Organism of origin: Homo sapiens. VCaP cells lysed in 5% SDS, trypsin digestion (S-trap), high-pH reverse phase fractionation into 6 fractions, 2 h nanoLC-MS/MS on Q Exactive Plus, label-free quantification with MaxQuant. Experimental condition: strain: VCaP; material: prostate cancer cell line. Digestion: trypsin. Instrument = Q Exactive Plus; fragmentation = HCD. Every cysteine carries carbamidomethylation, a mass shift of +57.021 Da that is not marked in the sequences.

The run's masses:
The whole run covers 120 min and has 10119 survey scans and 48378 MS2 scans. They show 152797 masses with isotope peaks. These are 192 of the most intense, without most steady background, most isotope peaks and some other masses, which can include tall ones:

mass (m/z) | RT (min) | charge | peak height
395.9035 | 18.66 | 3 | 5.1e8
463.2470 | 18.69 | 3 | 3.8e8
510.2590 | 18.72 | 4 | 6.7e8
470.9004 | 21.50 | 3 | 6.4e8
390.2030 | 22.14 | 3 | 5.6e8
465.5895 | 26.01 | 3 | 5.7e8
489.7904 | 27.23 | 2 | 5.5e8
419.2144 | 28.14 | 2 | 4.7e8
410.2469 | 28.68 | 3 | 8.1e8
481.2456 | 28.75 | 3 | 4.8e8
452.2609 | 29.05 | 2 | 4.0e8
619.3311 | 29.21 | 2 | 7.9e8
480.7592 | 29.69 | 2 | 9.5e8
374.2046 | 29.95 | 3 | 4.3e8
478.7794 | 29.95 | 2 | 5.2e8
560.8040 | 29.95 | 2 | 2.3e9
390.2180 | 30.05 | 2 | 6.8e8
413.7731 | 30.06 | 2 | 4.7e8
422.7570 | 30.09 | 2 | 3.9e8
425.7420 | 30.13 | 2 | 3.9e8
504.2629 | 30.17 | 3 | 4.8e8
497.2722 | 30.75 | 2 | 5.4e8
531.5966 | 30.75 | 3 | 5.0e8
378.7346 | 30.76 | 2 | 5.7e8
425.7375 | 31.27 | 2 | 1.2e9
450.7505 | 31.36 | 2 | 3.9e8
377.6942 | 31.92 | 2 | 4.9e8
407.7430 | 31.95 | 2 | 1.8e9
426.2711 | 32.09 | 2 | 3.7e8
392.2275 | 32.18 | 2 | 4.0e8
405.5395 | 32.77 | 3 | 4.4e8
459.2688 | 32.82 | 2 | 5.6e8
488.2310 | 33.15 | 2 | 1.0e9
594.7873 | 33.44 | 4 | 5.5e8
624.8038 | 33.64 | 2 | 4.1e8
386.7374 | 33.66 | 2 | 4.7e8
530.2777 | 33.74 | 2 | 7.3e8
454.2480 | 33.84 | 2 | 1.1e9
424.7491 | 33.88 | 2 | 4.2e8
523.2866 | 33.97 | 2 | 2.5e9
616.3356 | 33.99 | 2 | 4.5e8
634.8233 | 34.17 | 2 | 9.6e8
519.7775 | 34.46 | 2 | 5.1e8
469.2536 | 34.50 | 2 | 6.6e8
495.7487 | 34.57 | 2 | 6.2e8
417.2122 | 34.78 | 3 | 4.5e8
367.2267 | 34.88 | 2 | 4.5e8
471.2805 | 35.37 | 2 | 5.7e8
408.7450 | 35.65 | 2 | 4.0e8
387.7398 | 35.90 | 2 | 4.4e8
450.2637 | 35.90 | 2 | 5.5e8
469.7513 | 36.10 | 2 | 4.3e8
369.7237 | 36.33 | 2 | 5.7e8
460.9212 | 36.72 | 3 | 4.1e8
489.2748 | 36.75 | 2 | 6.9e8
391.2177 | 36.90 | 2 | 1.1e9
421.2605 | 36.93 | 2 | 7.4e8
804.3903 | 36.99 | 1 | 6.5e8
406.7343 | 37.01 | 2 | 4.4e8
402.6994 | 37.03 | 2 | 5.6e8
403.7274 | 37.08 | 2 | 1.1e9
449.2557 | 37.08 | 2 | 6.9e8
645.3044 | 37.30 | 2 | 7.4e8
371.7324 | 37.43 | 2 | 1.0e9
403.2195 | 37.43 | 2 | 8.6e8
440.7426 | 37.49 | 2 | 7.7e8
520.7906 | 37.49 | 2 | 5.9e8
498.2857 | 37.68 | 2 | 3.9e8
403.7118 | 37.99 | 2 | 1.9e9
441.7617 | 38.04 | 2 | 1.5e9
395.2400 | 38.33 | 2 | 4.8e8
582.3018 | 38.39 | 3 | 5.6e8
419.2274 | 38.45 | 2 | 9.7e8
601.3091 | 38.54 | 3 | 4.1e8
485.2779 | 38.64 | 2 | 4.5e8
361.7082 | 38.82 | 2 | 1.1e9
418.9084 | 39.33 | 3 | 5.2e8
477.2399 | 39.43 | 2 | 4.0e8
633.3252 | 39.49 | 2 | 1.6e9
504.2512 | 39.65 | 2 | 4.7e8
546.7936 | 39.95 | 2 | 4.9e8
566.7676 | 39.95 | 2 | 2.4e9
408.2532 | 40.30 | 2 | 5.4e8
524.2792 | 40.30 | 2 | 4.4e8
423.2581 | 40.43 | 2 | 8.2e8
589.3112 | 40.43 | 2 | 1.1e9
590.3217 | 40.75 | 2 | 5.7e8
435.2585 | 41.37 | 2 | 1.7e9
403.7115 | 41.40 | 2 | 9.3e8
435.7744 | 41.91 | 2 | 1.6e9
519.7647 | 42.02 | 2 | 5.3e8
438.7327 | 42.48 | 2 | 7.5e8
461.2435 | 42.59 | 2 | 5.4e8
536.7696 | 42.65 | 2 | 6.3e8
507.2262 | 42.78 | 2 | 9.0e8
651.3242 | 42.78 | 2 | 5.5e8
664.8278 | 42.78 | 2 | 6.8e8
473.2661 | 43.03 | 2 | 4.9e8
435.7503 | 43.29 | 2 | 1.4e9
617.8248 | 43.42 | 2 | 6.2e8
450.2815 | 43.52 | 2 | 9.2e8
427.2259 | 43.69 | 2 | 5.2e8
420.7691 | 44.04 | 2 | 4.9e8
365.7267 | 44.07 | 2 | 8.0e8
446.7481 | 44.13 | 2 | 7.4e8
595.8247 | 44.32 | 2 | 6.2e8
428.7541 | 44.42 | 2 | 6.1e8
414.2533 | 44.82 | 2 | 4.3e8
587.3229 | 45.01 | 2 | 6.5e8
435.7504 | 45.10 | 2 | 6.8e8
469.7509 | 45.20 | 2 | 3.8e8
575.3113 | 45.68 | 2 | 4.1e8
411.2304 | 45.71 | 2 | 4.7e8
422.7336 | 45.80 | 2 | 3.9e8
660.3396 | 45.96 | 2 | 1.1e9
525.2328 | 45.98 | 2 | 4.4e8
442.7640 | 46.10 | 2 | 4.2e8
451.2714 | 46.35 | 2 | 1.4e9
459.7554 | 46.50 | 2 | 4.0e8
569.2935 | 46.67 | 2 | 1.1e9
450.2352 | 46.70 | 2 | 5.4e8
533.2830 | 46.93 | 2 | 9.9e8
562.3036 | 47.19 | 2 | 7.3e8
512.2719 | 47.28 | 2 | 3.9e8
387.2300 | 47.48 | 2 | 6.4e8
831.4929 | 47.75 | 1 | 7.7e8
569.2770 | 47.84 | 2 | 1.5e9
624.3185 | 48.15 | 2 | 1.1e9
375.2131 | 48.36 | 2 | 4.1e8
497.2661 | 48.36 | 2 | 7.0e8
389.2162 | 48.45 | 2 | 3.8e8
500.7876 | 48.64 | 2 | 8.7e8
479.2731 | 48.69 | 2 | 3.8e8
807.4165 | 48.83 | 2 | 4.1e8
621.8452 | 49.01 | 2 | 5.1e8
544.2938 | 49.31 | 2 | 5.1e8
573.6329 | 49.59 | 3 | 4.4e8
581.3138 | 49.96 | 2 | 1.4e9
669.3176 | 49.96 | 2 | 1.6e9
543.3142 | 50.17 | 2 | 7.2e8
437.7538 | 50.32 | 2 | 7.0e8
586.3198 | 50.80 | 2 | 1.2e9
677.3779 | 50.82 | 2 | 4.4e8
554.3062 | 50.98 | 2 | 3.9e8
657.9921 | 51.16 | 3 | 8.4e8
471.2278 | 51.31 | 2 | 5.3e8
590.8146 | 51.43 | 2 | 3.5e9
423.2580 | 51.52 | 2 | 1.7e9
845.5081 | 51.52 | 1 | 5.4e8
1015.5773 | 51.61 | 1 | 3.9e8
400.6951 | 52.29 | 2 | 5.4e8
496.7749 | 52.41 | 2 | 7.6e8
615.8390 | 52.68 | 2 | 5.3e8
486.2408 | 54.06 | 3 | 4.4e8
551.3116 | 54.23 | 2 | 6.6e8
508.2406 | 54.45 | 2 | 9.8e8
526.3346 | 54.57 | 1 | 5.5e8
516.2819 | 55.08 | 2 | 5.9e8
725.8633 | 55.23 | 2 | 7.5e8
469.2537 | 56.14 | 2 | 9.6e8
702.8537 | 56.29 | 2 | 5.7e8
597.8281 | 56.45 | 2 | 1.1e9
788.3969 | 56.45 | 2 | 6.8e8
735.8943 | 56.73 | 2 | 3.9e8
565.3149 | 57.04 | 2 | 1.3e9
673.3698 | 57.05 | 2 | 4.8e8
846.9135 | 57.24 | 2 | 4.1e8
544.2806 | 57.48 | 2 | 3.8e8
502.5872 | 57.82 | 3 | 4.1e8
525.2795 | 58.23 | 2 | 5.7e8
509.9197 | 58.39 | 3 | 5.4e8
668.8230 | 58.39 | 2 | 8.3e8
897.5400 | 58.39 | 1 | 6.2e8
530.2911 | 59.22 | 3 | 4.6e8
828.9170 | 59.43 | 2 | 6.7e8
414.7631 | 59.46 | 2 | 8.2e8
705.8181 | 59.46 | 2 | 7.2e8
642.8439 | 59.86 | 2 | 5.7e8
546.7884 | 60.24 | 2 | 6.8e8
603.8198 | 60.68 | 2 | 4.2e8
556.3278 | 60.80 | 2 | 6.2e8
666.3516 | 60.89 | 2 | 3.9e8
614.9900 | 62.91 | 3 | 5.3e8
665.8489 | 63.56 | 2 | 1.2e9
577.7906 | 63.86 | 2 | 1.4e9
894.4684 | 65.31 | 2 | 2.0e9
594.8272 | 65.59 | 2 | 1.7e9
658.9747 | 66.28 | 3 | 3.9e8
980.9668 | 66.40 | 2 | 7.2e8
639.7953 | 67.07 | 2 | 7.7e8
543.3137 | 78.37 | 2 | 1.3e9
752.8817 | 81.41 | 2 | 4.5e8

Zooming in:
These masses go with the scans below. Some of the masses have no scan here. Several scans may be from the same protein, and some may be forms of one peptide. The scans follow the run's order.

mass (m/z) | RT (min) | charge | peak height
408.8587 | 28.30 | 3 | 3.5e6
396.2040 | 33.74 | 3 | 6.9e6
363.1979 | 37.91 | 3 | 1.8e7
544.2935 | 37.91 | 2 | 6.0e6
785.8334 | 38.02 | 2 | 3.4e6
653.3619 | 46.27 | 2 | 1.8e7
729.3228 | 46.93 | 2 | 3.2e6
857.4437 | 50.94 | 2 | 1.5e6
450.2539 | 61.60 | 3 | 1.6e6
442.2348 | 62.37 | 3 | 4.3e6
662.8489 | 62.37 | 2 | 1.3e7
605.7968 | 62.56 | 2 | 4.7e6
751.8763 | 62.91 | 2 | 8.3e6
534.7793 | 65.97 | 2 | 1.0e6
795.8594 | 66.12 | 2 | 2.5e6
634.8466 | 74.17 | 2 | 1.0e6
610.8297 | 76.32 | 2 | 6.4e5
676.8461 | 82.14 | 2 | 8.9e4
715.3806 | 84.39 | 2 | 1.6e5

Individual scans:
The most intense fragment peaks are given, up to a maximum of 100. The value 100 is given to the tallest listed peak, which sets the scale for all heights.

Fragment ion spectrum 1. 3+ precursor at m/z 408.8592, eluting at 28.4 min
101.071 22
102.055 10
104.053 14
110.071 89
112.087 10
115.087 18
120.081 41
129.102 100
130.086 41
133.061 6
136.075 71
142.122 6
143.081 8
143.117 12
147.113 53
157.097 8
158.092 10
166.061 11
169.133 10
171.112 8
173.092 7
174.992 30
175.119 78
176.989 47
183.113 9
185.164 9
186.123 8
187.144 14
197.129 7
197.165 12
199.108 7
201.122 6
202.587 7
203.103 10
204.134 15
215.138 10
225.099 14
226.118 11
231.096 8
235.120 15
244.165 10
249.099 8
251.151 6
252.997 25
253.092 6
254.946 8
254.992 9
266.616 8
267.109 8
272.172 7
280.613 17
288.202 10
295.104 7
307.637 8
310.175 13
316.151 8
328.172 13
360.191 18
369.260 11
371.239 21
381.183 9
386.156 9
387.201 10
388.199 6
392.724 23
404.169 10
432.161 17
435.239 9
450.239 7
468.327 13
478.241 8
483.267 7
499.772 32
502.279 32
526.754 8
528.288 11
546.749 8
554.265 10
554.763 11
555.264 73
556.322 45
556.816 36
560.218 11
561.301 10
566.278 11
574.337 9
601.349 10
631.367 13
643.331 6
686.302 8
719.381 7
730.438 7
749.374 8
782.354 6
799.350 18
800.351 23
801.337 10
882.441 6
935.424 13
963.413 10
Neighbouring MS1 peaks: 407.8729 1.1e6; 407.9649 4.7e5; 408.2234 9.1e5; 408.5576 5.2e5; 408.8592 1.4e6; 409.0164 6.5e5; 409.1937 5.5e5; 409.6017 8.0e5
Assignments: 101.071 -> Q immonium, 102.055 -> E immonium, 104.053 -> M immonium, 110.071 -> H immonium, 112.087 -> R-NH3 immonium, 158.092 -> y1-NH3, 166.061 -> b1, 175.119 -> y1, 267.109 -> a2, 280.613 -> b4^2+, 295.104 -> b2, 371.239 -> y3-CH4SO, 404.169 -> a3, 432.161 -> b3, 435.239 -> y3, 502.279 -> y4-CH4SO, 560.218 -> b4, 566.278 -> y4, 601.349 -> y5-CH4SO
Matches: {"(+27.99)-HEHQVMLM(+15.99)R": "35%", "(+27.99)-HEHQVM(+15.99)LMR": "5%"}
From: Non-POU domain-containing octamer-binding protein (NONO, Q15233), if the peptide is right

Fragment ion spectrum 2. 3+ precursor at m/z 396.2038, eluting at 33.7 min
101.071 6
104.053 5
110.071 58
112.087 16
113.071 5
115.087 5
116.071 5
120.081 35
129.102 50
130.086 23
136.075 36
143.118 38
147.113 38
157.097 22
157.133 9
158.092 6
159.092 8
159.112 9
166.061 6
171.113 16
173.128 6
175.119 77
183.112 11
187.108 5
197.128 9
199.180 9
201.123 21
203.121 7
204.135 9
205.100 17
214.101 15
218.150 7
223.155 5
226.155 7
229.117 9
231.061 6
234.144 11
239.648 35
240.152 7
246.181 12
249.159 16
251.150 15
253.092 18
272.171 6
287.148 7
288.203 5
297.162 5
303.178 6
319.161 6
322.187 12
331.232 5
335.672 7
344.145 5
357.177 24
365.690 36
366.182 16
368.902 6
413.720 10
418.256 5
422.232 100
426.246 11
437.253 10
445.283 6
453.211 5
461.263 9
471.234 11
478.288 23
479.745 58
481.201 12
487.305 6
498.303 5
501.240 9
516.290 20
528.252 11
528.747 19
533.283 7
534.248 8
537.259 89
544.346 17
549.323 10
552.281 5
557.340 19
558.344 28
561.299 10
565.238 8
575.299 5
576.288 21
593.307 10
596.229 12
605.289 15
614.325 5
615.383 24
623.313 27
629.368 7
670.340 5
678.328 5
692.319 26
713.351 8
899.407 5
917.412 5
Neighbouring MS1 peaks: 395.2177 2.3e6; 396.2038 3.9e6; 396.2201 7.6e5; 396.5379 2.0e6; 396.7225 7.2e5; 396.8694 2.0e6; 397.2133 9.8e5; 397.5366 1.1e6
Assignments: 110.071 -> H immonium, 112.087 -> R-NH3 immonium, 120.081 -> F immonium, 158.092 -> y1-NH3, 175.119 -> y1, 201.123 -> a2, 223.155 -> internal LH-CO, 229.117 -> b2, 231.061 -> internal DD, 239.648 -> y3^2+, 251.150 -> internal LH, 253.092 -> internal HD, 297.162 -> y4^2+, 344.145 -> b3, 357.177 -> y5-NH3^2+, 365.690 -> y5^2+, 413.720 -> y6-NH3^2+, 422.232 -> y6^2+, 461.263 -> y3-NH3, 471.234 -> y7-NH3^2+, 478.288 -> y3, 479.745 -> y7^2+, 481.201 -> internal DDLH, 528.252 -> y8-H2O^2+, 528.747 -> y8-NH3^2+, 537.259 -> y8^2+, 575.299 -> y4-H2O, 713.351 -> y5-NH3
Matches: {"IDDLHDFRR": "99%"}
From: Homer protein homolog 2 (HOMER2, Q9NSB8)

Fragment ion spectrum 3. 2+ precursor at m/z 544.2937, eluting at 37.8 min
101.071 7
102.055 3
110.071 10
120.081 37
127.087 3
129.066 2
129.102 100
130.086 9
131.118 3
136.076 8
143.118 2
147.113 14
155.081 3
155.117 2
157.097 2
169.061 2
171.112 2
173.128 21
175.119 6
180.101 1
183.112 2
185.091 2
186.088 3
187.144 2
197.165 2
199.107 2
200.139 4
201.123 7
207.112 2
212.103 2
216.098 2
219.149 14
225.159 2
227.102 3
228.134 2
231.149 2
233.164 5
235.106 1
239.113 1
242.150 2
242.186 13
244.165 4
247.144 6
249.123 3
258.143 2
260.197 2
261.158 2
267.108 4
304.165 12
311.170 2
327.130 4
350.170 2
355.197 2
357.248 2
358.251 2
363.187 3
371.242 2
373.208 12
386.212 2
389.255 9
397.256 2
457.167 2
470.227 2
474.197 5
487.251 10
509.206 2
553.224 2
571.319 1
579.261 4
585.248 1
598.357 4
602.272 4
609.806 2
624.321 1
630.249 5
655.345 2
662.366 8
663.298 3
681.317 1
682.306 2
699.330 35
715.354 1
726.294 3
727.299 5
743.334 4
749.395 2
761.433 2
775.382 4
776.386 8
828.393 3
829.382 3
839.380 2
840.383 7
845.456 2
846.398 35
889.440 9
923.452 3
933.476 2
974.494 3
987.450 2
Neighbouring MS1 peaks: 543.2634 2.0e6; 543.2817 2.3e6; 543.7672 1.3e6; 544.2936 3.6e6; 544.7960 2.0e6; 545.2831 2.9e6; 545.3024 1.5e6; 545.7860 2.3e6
Assignments: 102.055 -> E immonium, 120.081 -> F immonium, 129.102 -> y1-H2O, 130.086 -> y1-NH3, 147.113 -> y1, 225.159 -> b2-NH3, 242.186 -> b2, 258.143 -> y2-H2O, 327.130 -> internal PDN, 350.170 -> y6^2+, 355.197 -> y3-H2O, 371.242 -> b3-H2O, 373.208 -> y3, 389.255 -> b3, 470.227 -> y4-NH3, 474.197 -> internal FPDN, 487.251 -> y4, 553.224 -> internal PDNPE, 585.248 -> y5-NH3, 602.272 -> y5, 681.317 -> y6-H2O, 682.306 -> y6-NH3, 699.330 -> y6, 828.393 -> y7-H2O, 846.398 -> y7, 974.494 -> y8
Matches: {"IKFPDNPEK": "99%"}
From: Beta-catenin-like protein 1 (CTNNBL1, Q8WYA6)

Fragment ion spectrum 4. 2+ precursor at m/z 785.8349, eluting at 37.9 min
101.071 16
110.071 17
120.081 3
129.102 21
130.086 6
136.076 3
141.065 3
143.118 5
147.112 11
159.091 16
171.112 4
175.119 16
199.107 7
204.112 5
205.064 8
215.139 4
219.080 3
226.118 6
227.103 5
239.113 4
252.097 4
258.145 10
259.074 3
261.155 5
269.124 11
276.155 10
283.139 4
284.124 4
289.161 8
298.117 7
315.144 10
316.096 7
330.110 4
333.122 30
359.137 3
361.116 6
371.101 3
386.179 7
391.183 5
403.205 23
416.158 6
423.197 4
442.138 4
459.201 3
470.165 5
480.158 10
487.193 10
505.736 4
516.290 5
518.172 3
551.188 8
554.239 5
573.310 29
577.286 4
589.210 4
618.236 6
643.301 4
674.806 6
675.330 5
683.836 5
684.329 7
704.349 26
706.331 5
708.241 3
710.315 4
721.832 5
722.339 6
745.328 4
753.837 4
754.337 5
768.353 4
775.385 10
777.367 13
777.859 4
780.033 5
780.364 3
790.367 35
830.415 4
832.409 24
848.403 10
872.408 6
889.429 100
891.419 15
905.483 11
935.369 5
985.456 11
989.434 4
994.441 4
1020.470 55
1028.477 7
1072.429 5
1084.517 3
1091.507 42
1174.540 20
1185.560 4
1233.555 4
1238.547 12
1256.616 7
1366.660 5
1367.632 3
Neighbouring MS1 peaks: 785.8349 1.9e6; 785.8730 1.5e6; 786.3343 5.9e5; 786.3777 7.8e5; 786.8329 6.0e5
Assignments: 101.071 -> Q immonium, 141.065 -> b2-CH4SO, 143.118 -> internal GI-CO, 171.112 -> internal GI, 175.119 -> y1, 205.064 -> b2, 219.080 -> internal M(+15.99)A, 269.124 -> b3-CH4SO, 289.161 -> y2, 316.096 -> b3-NH3, 333.122 -> b3, 386.179 -> y3-NH3, 403.205 -> y3, 416.158 -> b4-CH4SO, 480.158 -> b4, 487.193 -> b5-CH4SO, 516.290 -> y4, 573.310 -> y5, 618.236 -> b6-CH4SO, 704.349 -> y6, 753.837 -> precursor-CH4SO^2+, 754.337 -> precursor-CH4SO^2+ isotope, 775.385 -> y7, 832.409 -> y8, 872.408 -> y9-NH3, 889.429 -> y9, 1020.470 -> y10, 1091.507 -> y11, 1174.540 -> y12-CH4SO, 1238.547 -> y12
Matches: {"M(+15.99)GQM(+15.99)AMGGAMGINNR": "99%"}
From: Non-POU domain-containing octamer-binding protein (NONO, Q15233)

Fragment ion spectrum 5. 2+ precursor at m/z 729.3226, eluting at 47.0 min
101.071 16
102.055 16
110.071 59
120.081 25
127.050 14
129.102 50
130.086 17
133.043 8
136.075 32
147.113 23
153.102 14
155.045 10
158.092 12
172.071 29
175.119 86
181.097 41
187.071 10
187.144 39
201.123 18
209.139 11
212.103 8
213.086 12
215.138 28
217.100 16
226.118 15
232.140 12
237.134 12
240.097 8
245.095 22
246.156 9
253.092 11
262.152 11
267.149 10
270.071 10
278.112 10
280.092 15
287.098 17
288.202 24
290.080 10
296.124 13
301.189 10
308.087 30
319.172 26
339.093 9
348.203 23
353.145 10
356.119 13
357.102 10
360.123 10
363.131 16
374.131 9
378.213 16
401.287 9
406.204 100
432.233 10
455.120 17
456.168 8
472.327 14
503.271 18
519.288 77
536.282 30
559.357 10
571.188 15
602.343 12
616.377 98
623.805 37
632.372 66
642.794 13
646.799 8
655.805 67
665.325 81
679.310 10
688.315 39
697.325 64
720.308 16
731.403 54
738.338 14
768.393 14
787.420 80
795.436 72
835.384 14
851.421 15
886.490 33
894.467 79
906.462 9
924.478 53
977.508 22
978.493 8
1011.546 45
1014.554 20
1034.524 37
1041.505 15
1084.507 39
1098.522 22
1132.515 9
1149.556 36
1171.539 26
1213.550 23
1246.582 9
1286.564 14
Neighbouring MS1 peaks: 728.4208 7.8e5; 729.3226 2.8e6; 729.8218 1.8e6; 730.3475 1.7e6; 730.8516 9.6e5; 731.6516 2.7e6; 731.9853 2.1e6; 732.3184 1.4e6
Assignments: 102.055 -> E immonium, 133.043 -> C(cam) immonium, 136.075 -> Y immonium, 155.045 -> b2-NH3, 158.092 -> y1-NH3, 172.071 -> b2, 175.119 -> y1, 232.140 -> y2, 270.071 -> b3-NH3, 287.098 -> b3, 319.172 -> y3, 356.119 -> b4-H2O, 357.102 -> b4-NH3, 374.131 -> b4, 406.204 -> y4, 519.288 -> y5, 632.372 -> y6, 720.308 -> precursor-H2O^2+, 795.436 -> y7, 906.462 -> y8-H2O, 924.478 -> y8, 1084.507 -> y9, 1171.539 -> y10, 1286.564 -> y11
Matches: {"GNDSCEYLLSSGR": "99%"}
From: N-acetylneuraminate (7)9-O-acetyltransferase (CASD1, Q96PB1)

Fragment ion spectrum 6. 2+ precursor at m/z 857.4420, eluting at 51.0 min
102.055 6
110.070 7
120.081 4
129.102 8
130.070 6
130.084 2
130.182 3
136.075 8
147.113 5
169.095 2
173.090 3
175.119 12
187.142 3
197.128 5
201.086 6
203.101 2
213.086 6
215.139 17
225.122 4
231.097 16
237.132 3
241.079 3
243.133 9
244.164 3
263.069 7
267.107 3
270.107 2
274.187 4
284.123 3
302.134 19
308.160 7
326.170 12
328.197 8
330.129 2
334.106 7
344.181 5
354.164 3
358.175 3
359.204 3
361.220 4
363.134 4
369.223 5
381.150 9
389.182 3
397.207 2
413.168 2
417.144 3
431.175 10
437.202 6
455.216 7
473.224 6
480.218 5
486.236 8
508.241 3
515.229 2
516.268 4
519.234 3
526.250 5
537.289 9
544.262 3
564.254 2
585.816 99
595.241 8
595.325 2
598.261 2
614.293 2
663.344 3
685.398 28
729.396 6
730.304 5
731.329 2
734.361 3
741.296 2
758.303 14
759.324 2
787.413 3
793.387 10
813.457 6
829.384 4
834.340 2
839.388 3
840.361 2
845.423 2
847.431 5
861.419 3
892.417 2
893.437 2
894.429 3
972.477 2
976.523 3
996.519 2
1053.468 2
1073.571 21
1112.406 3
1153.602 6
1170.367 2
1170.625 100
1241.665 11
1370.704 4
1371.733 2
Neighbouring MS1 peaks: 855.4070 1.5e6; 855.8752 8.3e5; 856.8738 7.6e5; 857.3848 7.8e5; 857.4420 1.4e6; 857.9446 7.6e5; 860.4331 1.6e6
Assignments: 102.055 -> a1, 136.075 -> Y immonium, 169.095 -> internal AP, 173.090 -> internal EA-CO, 175.119 -> y1, 201.086 -> internal EA, 203.101 -> internal TE-CO, 213.086 -> internal TE-H2O, 215.139 -> a2, 225.122 -> b2-H2O, 231.097 -> internal TE, 243.133 -> b2, 274.187 -> y2, 284.123 -> internal TEA-H2O, 302.134 -> internal TEA, 326.170 -> b3-H2O, 344.181 -> b3, 358.175 -> internal PPY, 361.220 -> y3, 389.182 -> internal PYQ, 455.216 -> b4-H2O, 473.224 -> b4, 486.236 -> internal PPYQ, 516.268 -> a5, 526.250 -> b5-H2O, 537.289 -> y9^2+, 544.262 -> b5, 585.816 -> y10^2+, 614.293 -> internal PYQPQ, 685.398 -> y6, 813.457 -> y7, 976.523 -> y8, 1073.571 -> y9, 1153.602 -> y10-NH3, 1170.625 -> y10, 1241.665 -> y11, 1370.704 -> y12
Matches: {"EITEAPPYQPQVSVR": "99%"}
From: Isoform 5 of Synaptotagmin-like protein 2 (SYTL2, Q9HCH5-7) (or a close relative)

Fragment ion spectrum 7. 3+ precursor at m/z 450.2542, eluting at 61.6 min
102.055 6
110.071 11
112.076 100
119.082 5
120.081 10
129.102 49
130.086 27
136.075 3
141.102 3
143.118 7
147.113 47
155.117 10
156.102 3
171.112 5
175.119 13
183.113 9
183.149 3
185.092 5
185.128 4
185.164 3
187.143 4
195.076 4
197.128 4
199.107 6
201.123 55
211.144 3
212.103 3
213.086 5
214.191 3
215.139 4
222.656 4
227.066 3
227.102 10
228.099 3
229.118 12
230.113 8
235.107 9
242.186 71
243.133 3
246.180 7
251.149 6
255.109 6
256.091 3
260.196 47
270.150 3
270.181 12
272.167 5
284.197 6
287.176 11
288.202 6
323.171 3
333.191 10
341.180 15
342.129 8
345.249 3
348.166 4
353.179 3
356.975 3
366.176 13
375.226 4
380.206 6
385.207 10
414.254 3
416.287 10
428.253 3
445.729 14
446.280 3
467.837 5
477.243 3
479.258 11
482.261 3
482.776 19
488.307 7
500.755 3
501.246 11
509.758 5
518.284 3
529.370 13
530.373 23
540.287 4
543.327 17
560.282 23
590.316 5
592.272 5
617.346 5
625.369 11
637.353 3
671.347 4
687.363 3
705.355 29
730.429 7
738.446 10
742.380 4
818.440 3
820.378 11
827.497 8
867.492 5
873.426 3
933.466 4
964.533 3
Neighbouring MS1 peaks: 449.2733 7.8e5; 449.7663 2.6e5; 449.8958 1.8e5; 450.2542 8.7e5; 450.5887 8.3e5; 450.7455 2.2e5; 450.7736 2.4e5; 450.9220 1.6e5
Assignments: 102.055 -> E immonium, 110.071 -> H immonium, 129.102 -> a1, 130.086 -> y1-NH3, 147.113 -> y1, 242.186 -> a2, 260.196 -> y2, 270.181 -> b2, 342.129 -> internal DPE, 366.176 -> internal HLD, 375.226 -> y3, 385.207 -> b3, 477.243 -> internal PELH, 479.258 -> b8-NH3^2+, 482.261 -> b4, 482.776 -> y8^2+, 488.307 -> y4, 540.287 -> y9^2+, 625.369 -> y5, 705.355 -> internal PELHLD, 738.446 -> y6, 867.492 -> y7
Matches: {"K(+27.99)LDPELHLDIK": "80%", "(+27.99)-KLDPELHLDIK": "5%"}
From: Interleukin enhancer-binding factor 2 (ILF2, Q12905)

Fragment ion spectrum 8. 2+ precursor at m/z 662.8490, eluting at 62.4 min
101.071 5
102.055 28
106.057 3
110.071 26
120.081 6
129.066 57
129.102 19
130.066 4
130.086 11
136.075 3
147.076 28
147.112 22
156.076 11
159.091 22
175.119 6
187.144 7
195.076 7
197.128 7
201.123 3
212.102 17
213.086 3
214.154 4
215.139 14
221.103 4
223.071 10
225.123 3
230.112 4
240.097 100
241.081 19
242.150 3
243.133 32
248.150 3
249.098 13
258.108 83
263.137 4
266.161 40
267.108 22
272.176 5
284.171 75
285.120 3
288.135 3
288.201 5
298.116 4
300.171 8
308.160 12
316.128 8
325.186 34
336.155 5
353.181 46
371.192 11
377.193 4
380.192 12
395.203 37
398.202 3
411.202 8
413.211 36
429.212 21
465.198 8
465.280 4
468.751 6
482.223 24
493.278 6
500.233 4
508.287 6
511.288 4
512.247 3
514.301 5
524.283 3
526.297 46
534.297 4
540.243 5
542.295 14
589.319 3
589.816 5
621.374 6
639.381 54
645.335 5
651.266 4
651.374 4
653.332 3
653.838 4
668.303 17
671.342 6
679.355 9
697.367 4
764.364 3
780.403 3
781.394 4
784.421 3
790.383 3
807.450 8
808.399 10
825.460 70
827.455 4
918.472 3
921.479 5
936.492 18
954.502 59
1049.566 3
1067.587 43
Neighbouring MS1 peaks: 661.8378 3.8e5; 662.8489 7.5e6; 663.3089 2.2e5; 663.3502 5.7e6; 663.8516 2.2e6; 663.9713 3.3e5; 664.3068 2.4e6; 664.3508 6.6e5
Assignments: 101.071 -> Q immonium, 102.055 -> a1, 110.071 -> H immonium, 129.102 -> y1-H2O, 130.086 -> y1-NH3, 147.112 -> y1, 159.091 -> W immonium, 214.154 -> internal QI-CO, 215.139 -> internal IE-CO, 225.123 -> internal IE-H2O, 230.112 -> a2, 240.097 -> b2-H2O, 241.081 -> b2-NH3, 242.150 -> internal QI, 243.133 -> internal IE, 249.098 -> internal EH-H2O, 258.108 -> b2, 266.161 -> y2-H2O, 267.108 -> internal EH, 272.176 -> internal WL-CO, 284.171 -> y2, 288.135 -> internal EW-CO, 298.116 -> internal EW-H2O, 300.171 -> internal WL, 316.128 -> internal EW, 353.181 -> b3-H2O, 371.192 -> b3, 380.192 -> internal IEH, 395.203 -> y3-H2O, 411.202 -> internal IEW-H2O, 413.211 -> y3, 429.212 -> internal IEW, 468.751 -> y7-H2O^2+, 482.223 -> b4-H2O, 493.278 -> internal LIEH, 500.233 -> b4, 508.287 -> y4-H2O, 526.297 -> y4, 534.297 -> y8^2+, 542.295 -> internal IEWL, 589.319 -> y9-H2O^2+, 589.816 -> y9-NH3^2+, 621.374 -> y5-H2O, 639.381 -> y5, 653.838 -> precursor-H2O^2+, 668.303 -> b5-H2O, 807.450 -> y6-H2O, 825.460 -> y6, 936.492 -> y7-H2O, 954.502 -> y7, 1049.566 -> y8-H2O, 1067.587 -> y8
Matches: {"EQIEWLIEHK": "99%"}
From: Cullin-5 (CUL5, Q93034)

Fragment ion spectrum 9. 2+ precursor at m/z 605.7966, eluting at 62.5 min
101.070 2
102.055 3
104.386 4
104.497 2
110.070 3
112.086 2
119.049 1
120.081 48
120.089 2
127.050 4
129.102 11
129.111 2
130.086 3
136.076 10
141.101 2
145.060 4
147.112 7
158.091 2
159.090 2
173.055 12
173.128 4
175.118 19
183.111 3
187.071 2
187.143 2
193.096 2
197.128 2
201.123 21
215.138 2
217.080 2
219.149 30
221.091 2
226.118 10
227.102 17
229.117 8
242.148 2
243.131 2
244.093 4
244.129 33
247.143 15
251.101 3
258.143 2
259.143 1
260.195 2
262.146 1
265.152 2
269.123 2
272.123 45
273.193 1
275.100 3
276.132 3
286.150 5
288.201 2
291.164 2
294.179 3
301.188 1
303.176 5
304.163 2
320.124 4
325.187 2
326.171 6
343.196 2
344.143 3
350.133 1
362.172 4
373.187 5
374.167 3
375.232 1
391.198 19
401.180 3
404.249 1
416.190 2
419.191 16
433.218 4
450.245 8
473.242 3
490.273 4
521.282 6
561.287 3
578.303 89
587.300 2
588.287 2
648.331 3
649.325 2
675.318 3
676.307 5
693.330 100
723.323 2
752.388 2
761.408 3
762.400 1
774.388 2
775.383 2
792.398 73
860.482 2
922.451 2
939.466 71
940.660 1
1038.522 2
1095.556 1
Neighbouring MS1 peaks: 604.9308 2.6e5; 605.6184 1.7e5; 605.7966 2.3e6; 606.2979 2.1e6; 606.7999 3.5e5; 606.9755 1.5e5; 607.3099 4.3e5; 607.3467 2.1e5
Assignments: 101.070 -> Q immonium, 112.086 -> R-NH3 immonium, 120.081 -> F immonium, 145.060 -> a2, 158.091 -> y1-NH3, 173.055 -> b2, 175.118 -> y1, 219.149 -> internal VF-CO, 244.093 -> internal DGA, 244.129 -> a3, 247.143 -> internal VF, 272.123 -> b3, 276.132 -> internal FQ, 286.150 -> y2-NH3, 303.176 -> y2, 304.163 -> internal GVF, 362.172 -> internal FVD, 391.198 -> a4, 401.180 -> b4-H2O, 419.191 -> b4, 433.218 -> y3-NH3, 450.245 -> y3, 521.282 -> y4, 578.303 -> y5, 675.318 -> y6-H2O, 676.307 -> y6-NH3, 693.330 -> y6, 774.388 -> y7-H2O, 792.398 -> y7, 939.466 -> y8, 1095.556 -> y10
Matches: {"N(+0.98)GVFVDGAFQR": "99%"}
From: Forkhead box protein K1 (FOXK1, P85037)

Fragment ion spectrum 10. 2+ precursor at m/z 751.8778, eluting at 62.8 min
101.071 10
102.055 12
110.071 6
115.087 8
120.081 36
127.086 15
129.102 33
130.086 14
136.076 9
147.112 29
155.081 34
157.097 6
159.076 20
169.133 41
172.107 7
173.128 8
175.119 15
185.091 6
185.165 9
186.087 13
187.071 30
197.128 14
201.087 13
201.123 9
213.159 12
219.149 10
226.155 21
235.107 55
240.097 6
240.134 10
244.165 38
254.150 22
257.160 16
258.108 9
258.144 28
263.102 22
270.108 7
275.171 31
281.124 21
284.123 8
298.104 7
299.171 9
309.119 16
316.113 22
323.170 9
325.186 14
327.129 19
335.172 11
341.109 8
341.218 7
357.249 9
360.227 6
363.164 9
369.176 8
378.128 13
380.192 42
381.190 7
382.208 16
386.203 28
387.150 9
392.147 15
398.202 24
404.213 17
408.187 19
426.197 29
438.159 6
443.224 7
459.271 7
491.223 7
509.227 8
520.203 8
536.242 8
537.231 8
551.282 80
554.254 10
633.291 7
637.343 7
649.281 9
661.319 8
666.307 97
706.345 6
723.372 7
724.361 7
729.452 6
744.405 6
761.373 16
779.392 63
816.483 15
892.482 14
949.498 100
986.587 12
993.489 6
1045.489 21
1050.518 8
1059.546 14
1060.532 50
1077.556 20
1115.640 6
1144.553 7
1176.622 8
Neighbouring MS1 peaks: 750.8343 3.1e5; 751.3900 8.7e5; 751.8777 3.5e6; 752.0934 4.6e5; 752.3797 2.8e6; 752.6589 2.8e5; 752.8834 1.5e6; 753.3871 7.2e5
Assignments: 101.071 -> Q immonium, 102.055 -> E immonium, 120.081 -> F immonium, 127.086 -> internal GP-CO, 129.102 -> y1-H2O, 130.086 -> y1-NH3, 147.112 -> y1, 155.081 -> internal GP, 169.133 -> internal PV-CO, 186.087 -> internal QG, 197.128 -> internal PV, 235.107 -> internal N(+0.98)F-CO, 240.097 -> internal EQ-H2O, 254.150 -> internal GPV, 257.160 -> y2-H2O, 258.108 -> internal EQ, 258.144 -> y2-NH3, 263.102 -> internal N(+0.98)F, 270.108 -> internal DGP, 275.171 -> y2, 299.171 -> internal QGI, 309.119 -> b4-H2O, 325.186 -> internal PVQ, 327.129 -> b4, 369.176 -> internal DGPV, 382.208 -> internal GPVQ, 386.203 -> y3-H2O, 392.147 -> internal N(+0.98)FE, 398.202 -> a5, 404.213 -> y3, 408.187 -> b5-H2O, 426.197 -> b5, 520.203 -> internal N(+0.98)FEQ, 536.242 -> b6-H2O, 537.231 -> b6-NH3, 551.282 -> y4, 554.254 -> b6, 637.343 -> y11^2+, 649.281 -> y5-NH3, 666.307 -> y5, 706.345 -> b8-H2O, 723.372 -> y13^2+, 724.361 -> b8, 779.392 -> y6, 892.482 -> y7, 949.498 -> y8, 1059.546 -> y9-H2O, 1060.532 -> y9-NH3, 1077.556 -> y9, 1176.622 -> y10
Matches: {"GDGPVQGIIN(+0.98)FEQK": "99%"}
From: Superoxide dismutase [Cu-Zn] (SOD1, P00441)

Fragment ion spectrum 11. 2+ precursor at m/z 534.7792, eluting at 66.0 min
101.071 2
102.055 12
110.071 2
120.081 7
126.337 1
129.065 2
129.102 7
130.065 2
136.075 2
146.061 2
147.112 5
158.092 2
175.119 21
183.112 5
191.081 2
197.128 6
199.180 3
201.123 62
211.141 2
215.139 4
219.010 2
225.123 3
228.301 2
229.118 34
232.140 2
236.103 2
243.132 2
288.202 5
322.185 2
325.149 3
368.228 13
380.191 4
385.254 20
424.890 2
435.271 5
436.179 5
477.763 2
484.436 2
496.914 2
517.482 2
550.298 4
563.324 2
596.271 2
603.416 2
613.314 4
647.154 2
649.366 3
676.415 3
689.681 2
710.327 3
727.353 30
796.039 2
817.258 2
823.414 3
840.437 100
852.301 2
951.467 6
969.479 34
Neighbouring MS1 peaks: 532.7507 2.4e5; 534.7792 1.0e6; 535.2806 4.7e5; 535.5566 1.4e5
Assignments: 102.055 -> E immonium, 158.092 -> y1-NH3, 175.119 -> y1, 201.123 -> a2, 215.139 -> internal EL-CO, 225.123 -> internal EL-H2O, 229.118 -> b2, 243.132 -> internal EL, 288.202 -> y2, 325.149 -> internal LD(-18.01)N, 368.228 -> y3-NH3, 385.254 -> y3, 613.314 -> y5-NH3, 710.327 -> y6-NH3, 727.353 -> y6, 823.414 -> y7-NH3, 840.437 -> y7, 951.467 -> y8-H2O, 969.479 -> y8
Matches: {"VELD(-18.01)NMPLR": "90%"}
From: Non-POU domain-containing octamer-binding protein (NONO, Q15233)

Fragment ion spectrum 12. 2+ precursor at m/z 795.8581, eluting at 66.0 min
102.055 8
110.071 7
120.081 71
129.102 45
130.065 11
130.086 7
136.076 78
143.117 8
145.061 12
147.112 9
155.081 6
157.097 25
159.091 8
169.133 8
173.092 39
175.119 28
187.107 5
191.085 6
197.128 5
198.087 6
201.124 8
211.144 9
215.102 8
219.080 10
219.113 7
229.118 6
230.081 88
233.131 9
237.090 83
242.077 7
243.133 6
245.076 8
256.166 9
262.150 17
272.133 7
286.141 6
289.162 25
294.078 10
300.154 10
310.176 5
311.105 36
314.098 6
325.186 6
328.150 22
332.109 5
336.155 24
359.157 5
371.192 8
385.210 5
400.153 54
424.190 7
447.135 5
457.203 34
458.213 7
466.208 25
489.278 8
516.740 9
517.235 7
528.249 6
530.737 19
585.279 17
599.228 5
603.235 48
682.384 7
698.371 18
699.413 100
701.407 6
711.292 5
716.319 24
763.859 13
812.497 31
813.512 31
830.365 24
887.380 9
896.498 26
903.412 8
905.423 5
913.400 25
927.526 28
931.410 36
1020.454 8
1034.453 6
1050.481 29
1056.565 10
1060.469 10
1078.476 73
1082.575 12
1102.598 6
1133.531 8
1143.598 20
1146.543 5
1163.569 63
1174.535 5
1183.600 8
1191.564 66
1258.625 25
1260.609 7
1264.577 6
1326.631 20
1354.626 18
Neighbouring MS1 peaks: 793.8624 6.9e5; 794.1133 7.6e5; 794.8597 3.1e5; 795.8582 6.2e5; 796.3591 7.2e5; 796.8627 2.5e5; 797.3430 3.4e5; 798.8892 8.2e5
Assignments: 102.055 -> E immonium, 120.081 -> F immonium, 136.076 -> Y immonium, 173.092 -> y2-CH4SO, 219.080 -> y2-H2O, 237.090 -> y2, 272.133 -> b2, 314.098 -> internal DES-H2O, 332.109 -> internal DES, 336.155 -> y3-CH4SO, 400.153 -> y3, 424.190 -> internal IYM(+15.99), 447.135 -> internal DESD, 457.203 -> b8-H2O^2+, 466.208 -> b8^2+, 530.737 -> b9-H2O^2+, 603.235 -> b5, 716.319 -> b6, 763.859 -> precursor-CH4SO^2+, 830.365 -> b7, 903.412 -> a8, 913.400 -> b8-H2O, 931.410 -> b8, 1050.481 -> a9, 1060.469 -> b9-H2O, 1078.476 -> b9, 1163.569 -> a10, 1174.535 -> b10-NH3, 1191.564 -> b10, 1326.631 -> a11, 1354.626 -> b11
Matches: {"RDESDINTFIYM(+15.99)A": "99%"}
From: Cullin-5 (CUL5, Q93034)

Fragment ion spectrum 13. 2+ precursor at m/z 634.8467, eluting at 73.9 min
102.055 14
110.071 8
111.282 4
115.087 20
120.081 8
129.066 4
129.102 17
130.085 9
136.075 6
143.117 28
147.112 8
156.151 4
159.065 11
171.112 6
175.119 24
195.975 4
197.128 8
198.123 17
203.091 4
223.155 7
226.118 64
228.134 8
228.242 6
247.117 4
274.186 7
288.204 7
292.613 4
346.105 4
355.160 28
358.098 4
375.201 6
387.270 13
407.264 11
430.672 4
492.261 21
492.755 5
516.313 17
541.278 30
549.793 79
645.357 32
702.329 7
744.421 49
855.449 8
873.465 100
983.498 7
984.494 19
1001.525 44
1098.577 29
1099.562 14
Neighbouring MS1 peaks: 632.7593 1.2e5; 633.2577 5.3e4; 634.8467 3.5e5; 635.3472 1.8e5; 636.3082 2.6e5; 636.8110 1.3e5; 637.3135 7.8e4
Assignments: 102.055 -> E immonium, 143.117 -> a2, 171.112 -> b2, 175.119 -> y1, 198.123 -> internal PQ-CO, 226.118 -> internal PQ, 274.186 -> y2, 355.160 -> internal PQE, 387.270 -> y3, 492.261 -> y8-H2O^2+, 492.755 -> y8-NH3^2+, 516.313 -> y4, 541.278 -> y9-NH3^2+, 549.793 -> y9^2+, 645.357 -> y5, 744.421 -> y6, 855.449 -> y7-H2O, 873.465 -> y7, 984.494 -> y8-NH3, 1001.525 -> y8, 1098.577 -> y9
Matches: {"GLPQEVEEIVR": "99%"}
From: Isoform 5 of Synaptotagmin-like protein 2 (SYTL2, Q9HCH5-7) (or a close relative)

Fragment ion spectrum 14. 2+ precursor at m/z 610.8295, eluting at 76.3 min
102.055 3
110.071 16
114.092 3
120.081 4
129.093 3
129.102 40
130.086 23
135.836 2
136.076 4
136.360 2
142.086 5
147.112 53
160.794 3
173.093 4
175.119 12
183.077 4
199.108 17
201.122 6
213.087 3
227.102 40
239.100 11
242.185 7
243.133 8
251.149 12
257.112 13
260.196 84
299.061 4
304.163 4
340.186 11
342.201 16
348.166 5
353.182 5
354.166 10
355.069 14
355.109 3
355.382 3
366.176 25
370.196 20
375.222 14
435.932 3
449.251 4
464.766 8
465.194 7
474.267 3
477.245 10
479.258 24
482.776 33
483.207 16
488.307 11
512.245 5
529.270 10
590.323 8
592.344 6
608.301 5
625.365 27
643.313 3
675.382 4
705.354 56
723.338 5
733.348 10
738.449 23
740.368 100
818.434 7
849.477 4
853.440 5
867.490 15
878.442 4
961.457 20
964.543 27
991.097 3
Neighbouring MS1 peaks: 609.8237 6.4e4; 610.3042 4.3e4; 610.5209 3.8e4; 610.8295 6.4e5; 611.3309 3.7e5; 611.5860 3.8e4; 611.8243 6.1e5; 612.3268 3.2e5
Assignments: 102.055 -> E immonium, 110.071 -> H immonium, 114.092 -> a1, 129.102 -> y1-H2O, 130.086 -> y1-NH3, 142.086 -> b1, 147.112 -> y1, 199.108 -> internal PE-CO, 213.087 -> internal DP, 227.102 -> internal PE, 239.100 -> b2-H2O, 242.185 -> y2-H2O, 243.133 -> internal EL, 251.149 -> internal LH, 257.112 -> b2, 260.196 -> y2, 340.186 -> internal PEL, 342.201 -> internal LDI, 354.166 -> b3, 366.176 -> internal HLD, 375.222 -> y3, 465.194 -> b4-H2O, 474.267 -> y8-NH3^2+, 477.245 -> internal PELH, 479.258 -> internal LHLD, 482.776 -> y8^2+, 483.207 -> b4, 488.307 -> y4, 625.365 -> y5, 705.354 -> a6, 733.348 -> b6, 738.449 -> y6, 849.477 -> y7-H2O, 867.490 -> y7, 961.457 -> b8, 964.543 -> y8
Matches: {"(+27.99)-LDPELHLDIK": "90%"}
From: Interleukin enhancer-binding factor 2 (ILF2, Q12905)

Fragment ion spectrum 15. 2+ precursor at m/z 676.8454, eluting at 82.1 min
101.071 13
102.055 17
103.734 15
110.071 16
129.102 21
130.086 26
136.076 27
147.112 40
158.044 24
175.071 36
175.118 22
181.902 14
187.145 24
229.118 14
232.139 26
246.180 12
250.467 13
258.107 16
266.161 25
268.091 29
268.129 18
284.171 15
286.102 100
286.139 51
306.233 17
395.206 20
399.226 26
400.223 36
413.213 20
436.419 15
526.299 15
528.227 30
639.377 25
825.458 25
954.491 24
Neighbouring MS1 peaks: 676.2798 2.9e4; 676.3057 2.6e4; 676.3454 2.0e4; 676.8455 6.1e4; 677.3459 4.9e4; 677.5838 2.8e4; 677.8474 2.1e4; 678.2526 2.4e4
Relative to scan 8, the neutral mass is about 27.99 Da heavier. The peaks in common include that scan's y1, y2, y3, y4, y5 and y6. Shifted by that mass: that scan's b2 to 286.102, b4 to 528.227.
Assignments: 101.071 -> Q immonium, 102.055 -> E immonium, 110.071 -> H immonium, 129.102 -> y1-H2O, 130.086 -> y1-NH3, 147.112 -> y1, 158.044 -> b1, 258.107 -> a2, 266.161 -> y2-H2O, 268.091 -> b2-H2O, 284.171 -> y2, 286.102 -> b2, 395.206 -> y3-H2O, 413.213 -> y3, 526.299 -> y4, 528.227 -> b4, 639.377 -> y5, 825.458 -> y6
Matches: {"(+27.99)-EQIEWLIEHK": "90%"}
From: Cullin-5 (CUL5, Q93034)

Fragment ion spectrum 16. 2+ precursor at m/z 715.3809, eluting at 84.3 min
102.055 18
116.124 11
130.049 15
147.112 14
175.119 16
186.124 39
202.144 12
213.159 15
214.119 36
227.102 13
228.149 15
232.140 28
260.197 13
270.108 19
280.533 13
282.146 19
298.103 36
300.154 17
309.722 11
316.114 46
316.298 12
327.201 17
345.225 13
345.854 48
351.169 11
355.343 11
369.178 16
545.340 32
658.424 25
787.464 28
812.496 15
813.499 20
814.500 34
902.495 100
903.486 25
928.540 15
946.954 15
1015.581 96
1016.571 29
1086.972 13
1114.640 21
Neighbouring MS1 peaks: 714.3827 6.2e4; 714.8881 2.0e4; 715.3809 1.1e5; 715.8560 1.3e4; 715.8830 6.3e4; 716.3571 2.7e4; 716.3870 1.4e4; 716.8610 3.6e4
Assignments: 102.055 -> a1, 175.119 -> y1, 213.159 -> internal VL, 232.140 -> y2, 298.103 -> b3-H2O, 316.114 -> b3, 345.225 -> y3, 545.340 -> y5, 658.424 -> y6, 787.464 -> y7, 902.495 -> y8, 1015.581 -> y9, 1114.640 -> y10
Matches: {"EGEVLDELSLLGR": "99%"}
From: Pecanex-like protein 1 (PCNX1, Q96RV3)

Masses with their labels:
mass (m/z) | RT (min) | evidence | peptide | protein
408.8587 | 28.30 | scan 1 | (+27.99)-HEHQVMLM(+15.99)R (only a guess) | NONO, if the peptide is right
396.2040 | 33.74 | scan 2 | IDDLHDFRR | HOMER2
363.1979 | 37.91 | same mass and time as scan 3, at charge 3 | IKFPDNPEK | CTNNBL1
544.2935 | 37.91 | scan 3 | IKFPDNPEK | CTNNBL1
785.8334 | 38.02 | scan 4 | M(+15.99)GQM(+15.99)AMGGAMGINNR | NONO
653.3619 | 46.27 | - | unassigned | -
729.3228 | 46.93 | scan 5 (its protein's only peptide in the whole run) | GNDSCEYLLSSGR | CASD1 (rests on one peptide)
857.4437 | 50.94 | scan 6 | EITEAPPYQPQVSVR | SYTL2 (or a close relative)
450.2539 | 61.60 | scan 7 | K(+27.99)LDPELHLDIK (site uncertain) | ILF2
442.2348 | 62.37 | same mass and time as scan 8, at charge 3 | EQIEWLIEHK | CUL5
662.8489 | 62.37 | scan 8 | EQIEWLIEHK | CUL5
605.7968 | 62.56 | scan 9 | N(+0.98)GVFVDGAFQR | FOXK1
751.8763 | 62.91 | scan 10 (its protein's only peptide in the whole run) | GDGPVQGIIN(+0.98)FEQK | SOD1 (rests on one peptide)
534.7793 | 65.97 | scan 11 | VELD(-18.01)NMPLR | NONO
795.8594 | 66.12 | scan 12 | RDESDINTFIYM(+15.99)A | CUL5
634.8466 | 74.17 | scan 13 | GLPQEVEEIVR | SYTL2 (or a close relative)
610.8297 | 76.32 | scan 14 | (+27.99)-LDPELHLDIK | ILF2
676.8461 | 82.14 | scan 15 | (+27.99)-EQIEWLIEHK | CUL5
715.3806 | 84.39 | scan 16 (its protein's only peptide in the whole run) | EGEVLDELSLLGR | PCNX1 (rests on one peptide)

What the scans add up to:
- Scans 4 and 11: 2 peptides of Non-POU domain-containing octamer-binding protein (NONO, Q15233). These scans cover residues 127-135 and 384-398 of its 471 residues. Scan 1 may belong here too.
- Scans 6 and 13: 2 peptides of Isoform 5 of Synaptotagmin-like protein 2 (SYTL2, Q9HCH5-7). These scans cover residues 507-517 and 607-621 of its 1256 residues. Each could also come from a close relative.
- Scans 7 and 14: 2 peptides of Interleukin enhancer-binding factor 2 (ILF2, Q12905). These scans cover residues 186-196 of its 390 residues.
- Scans 8, 12 and 15: 2 peptides of Cullin-5 (CUL5, Q93034). These scans cover residues 755-764 and 768-780 of its 780 residues.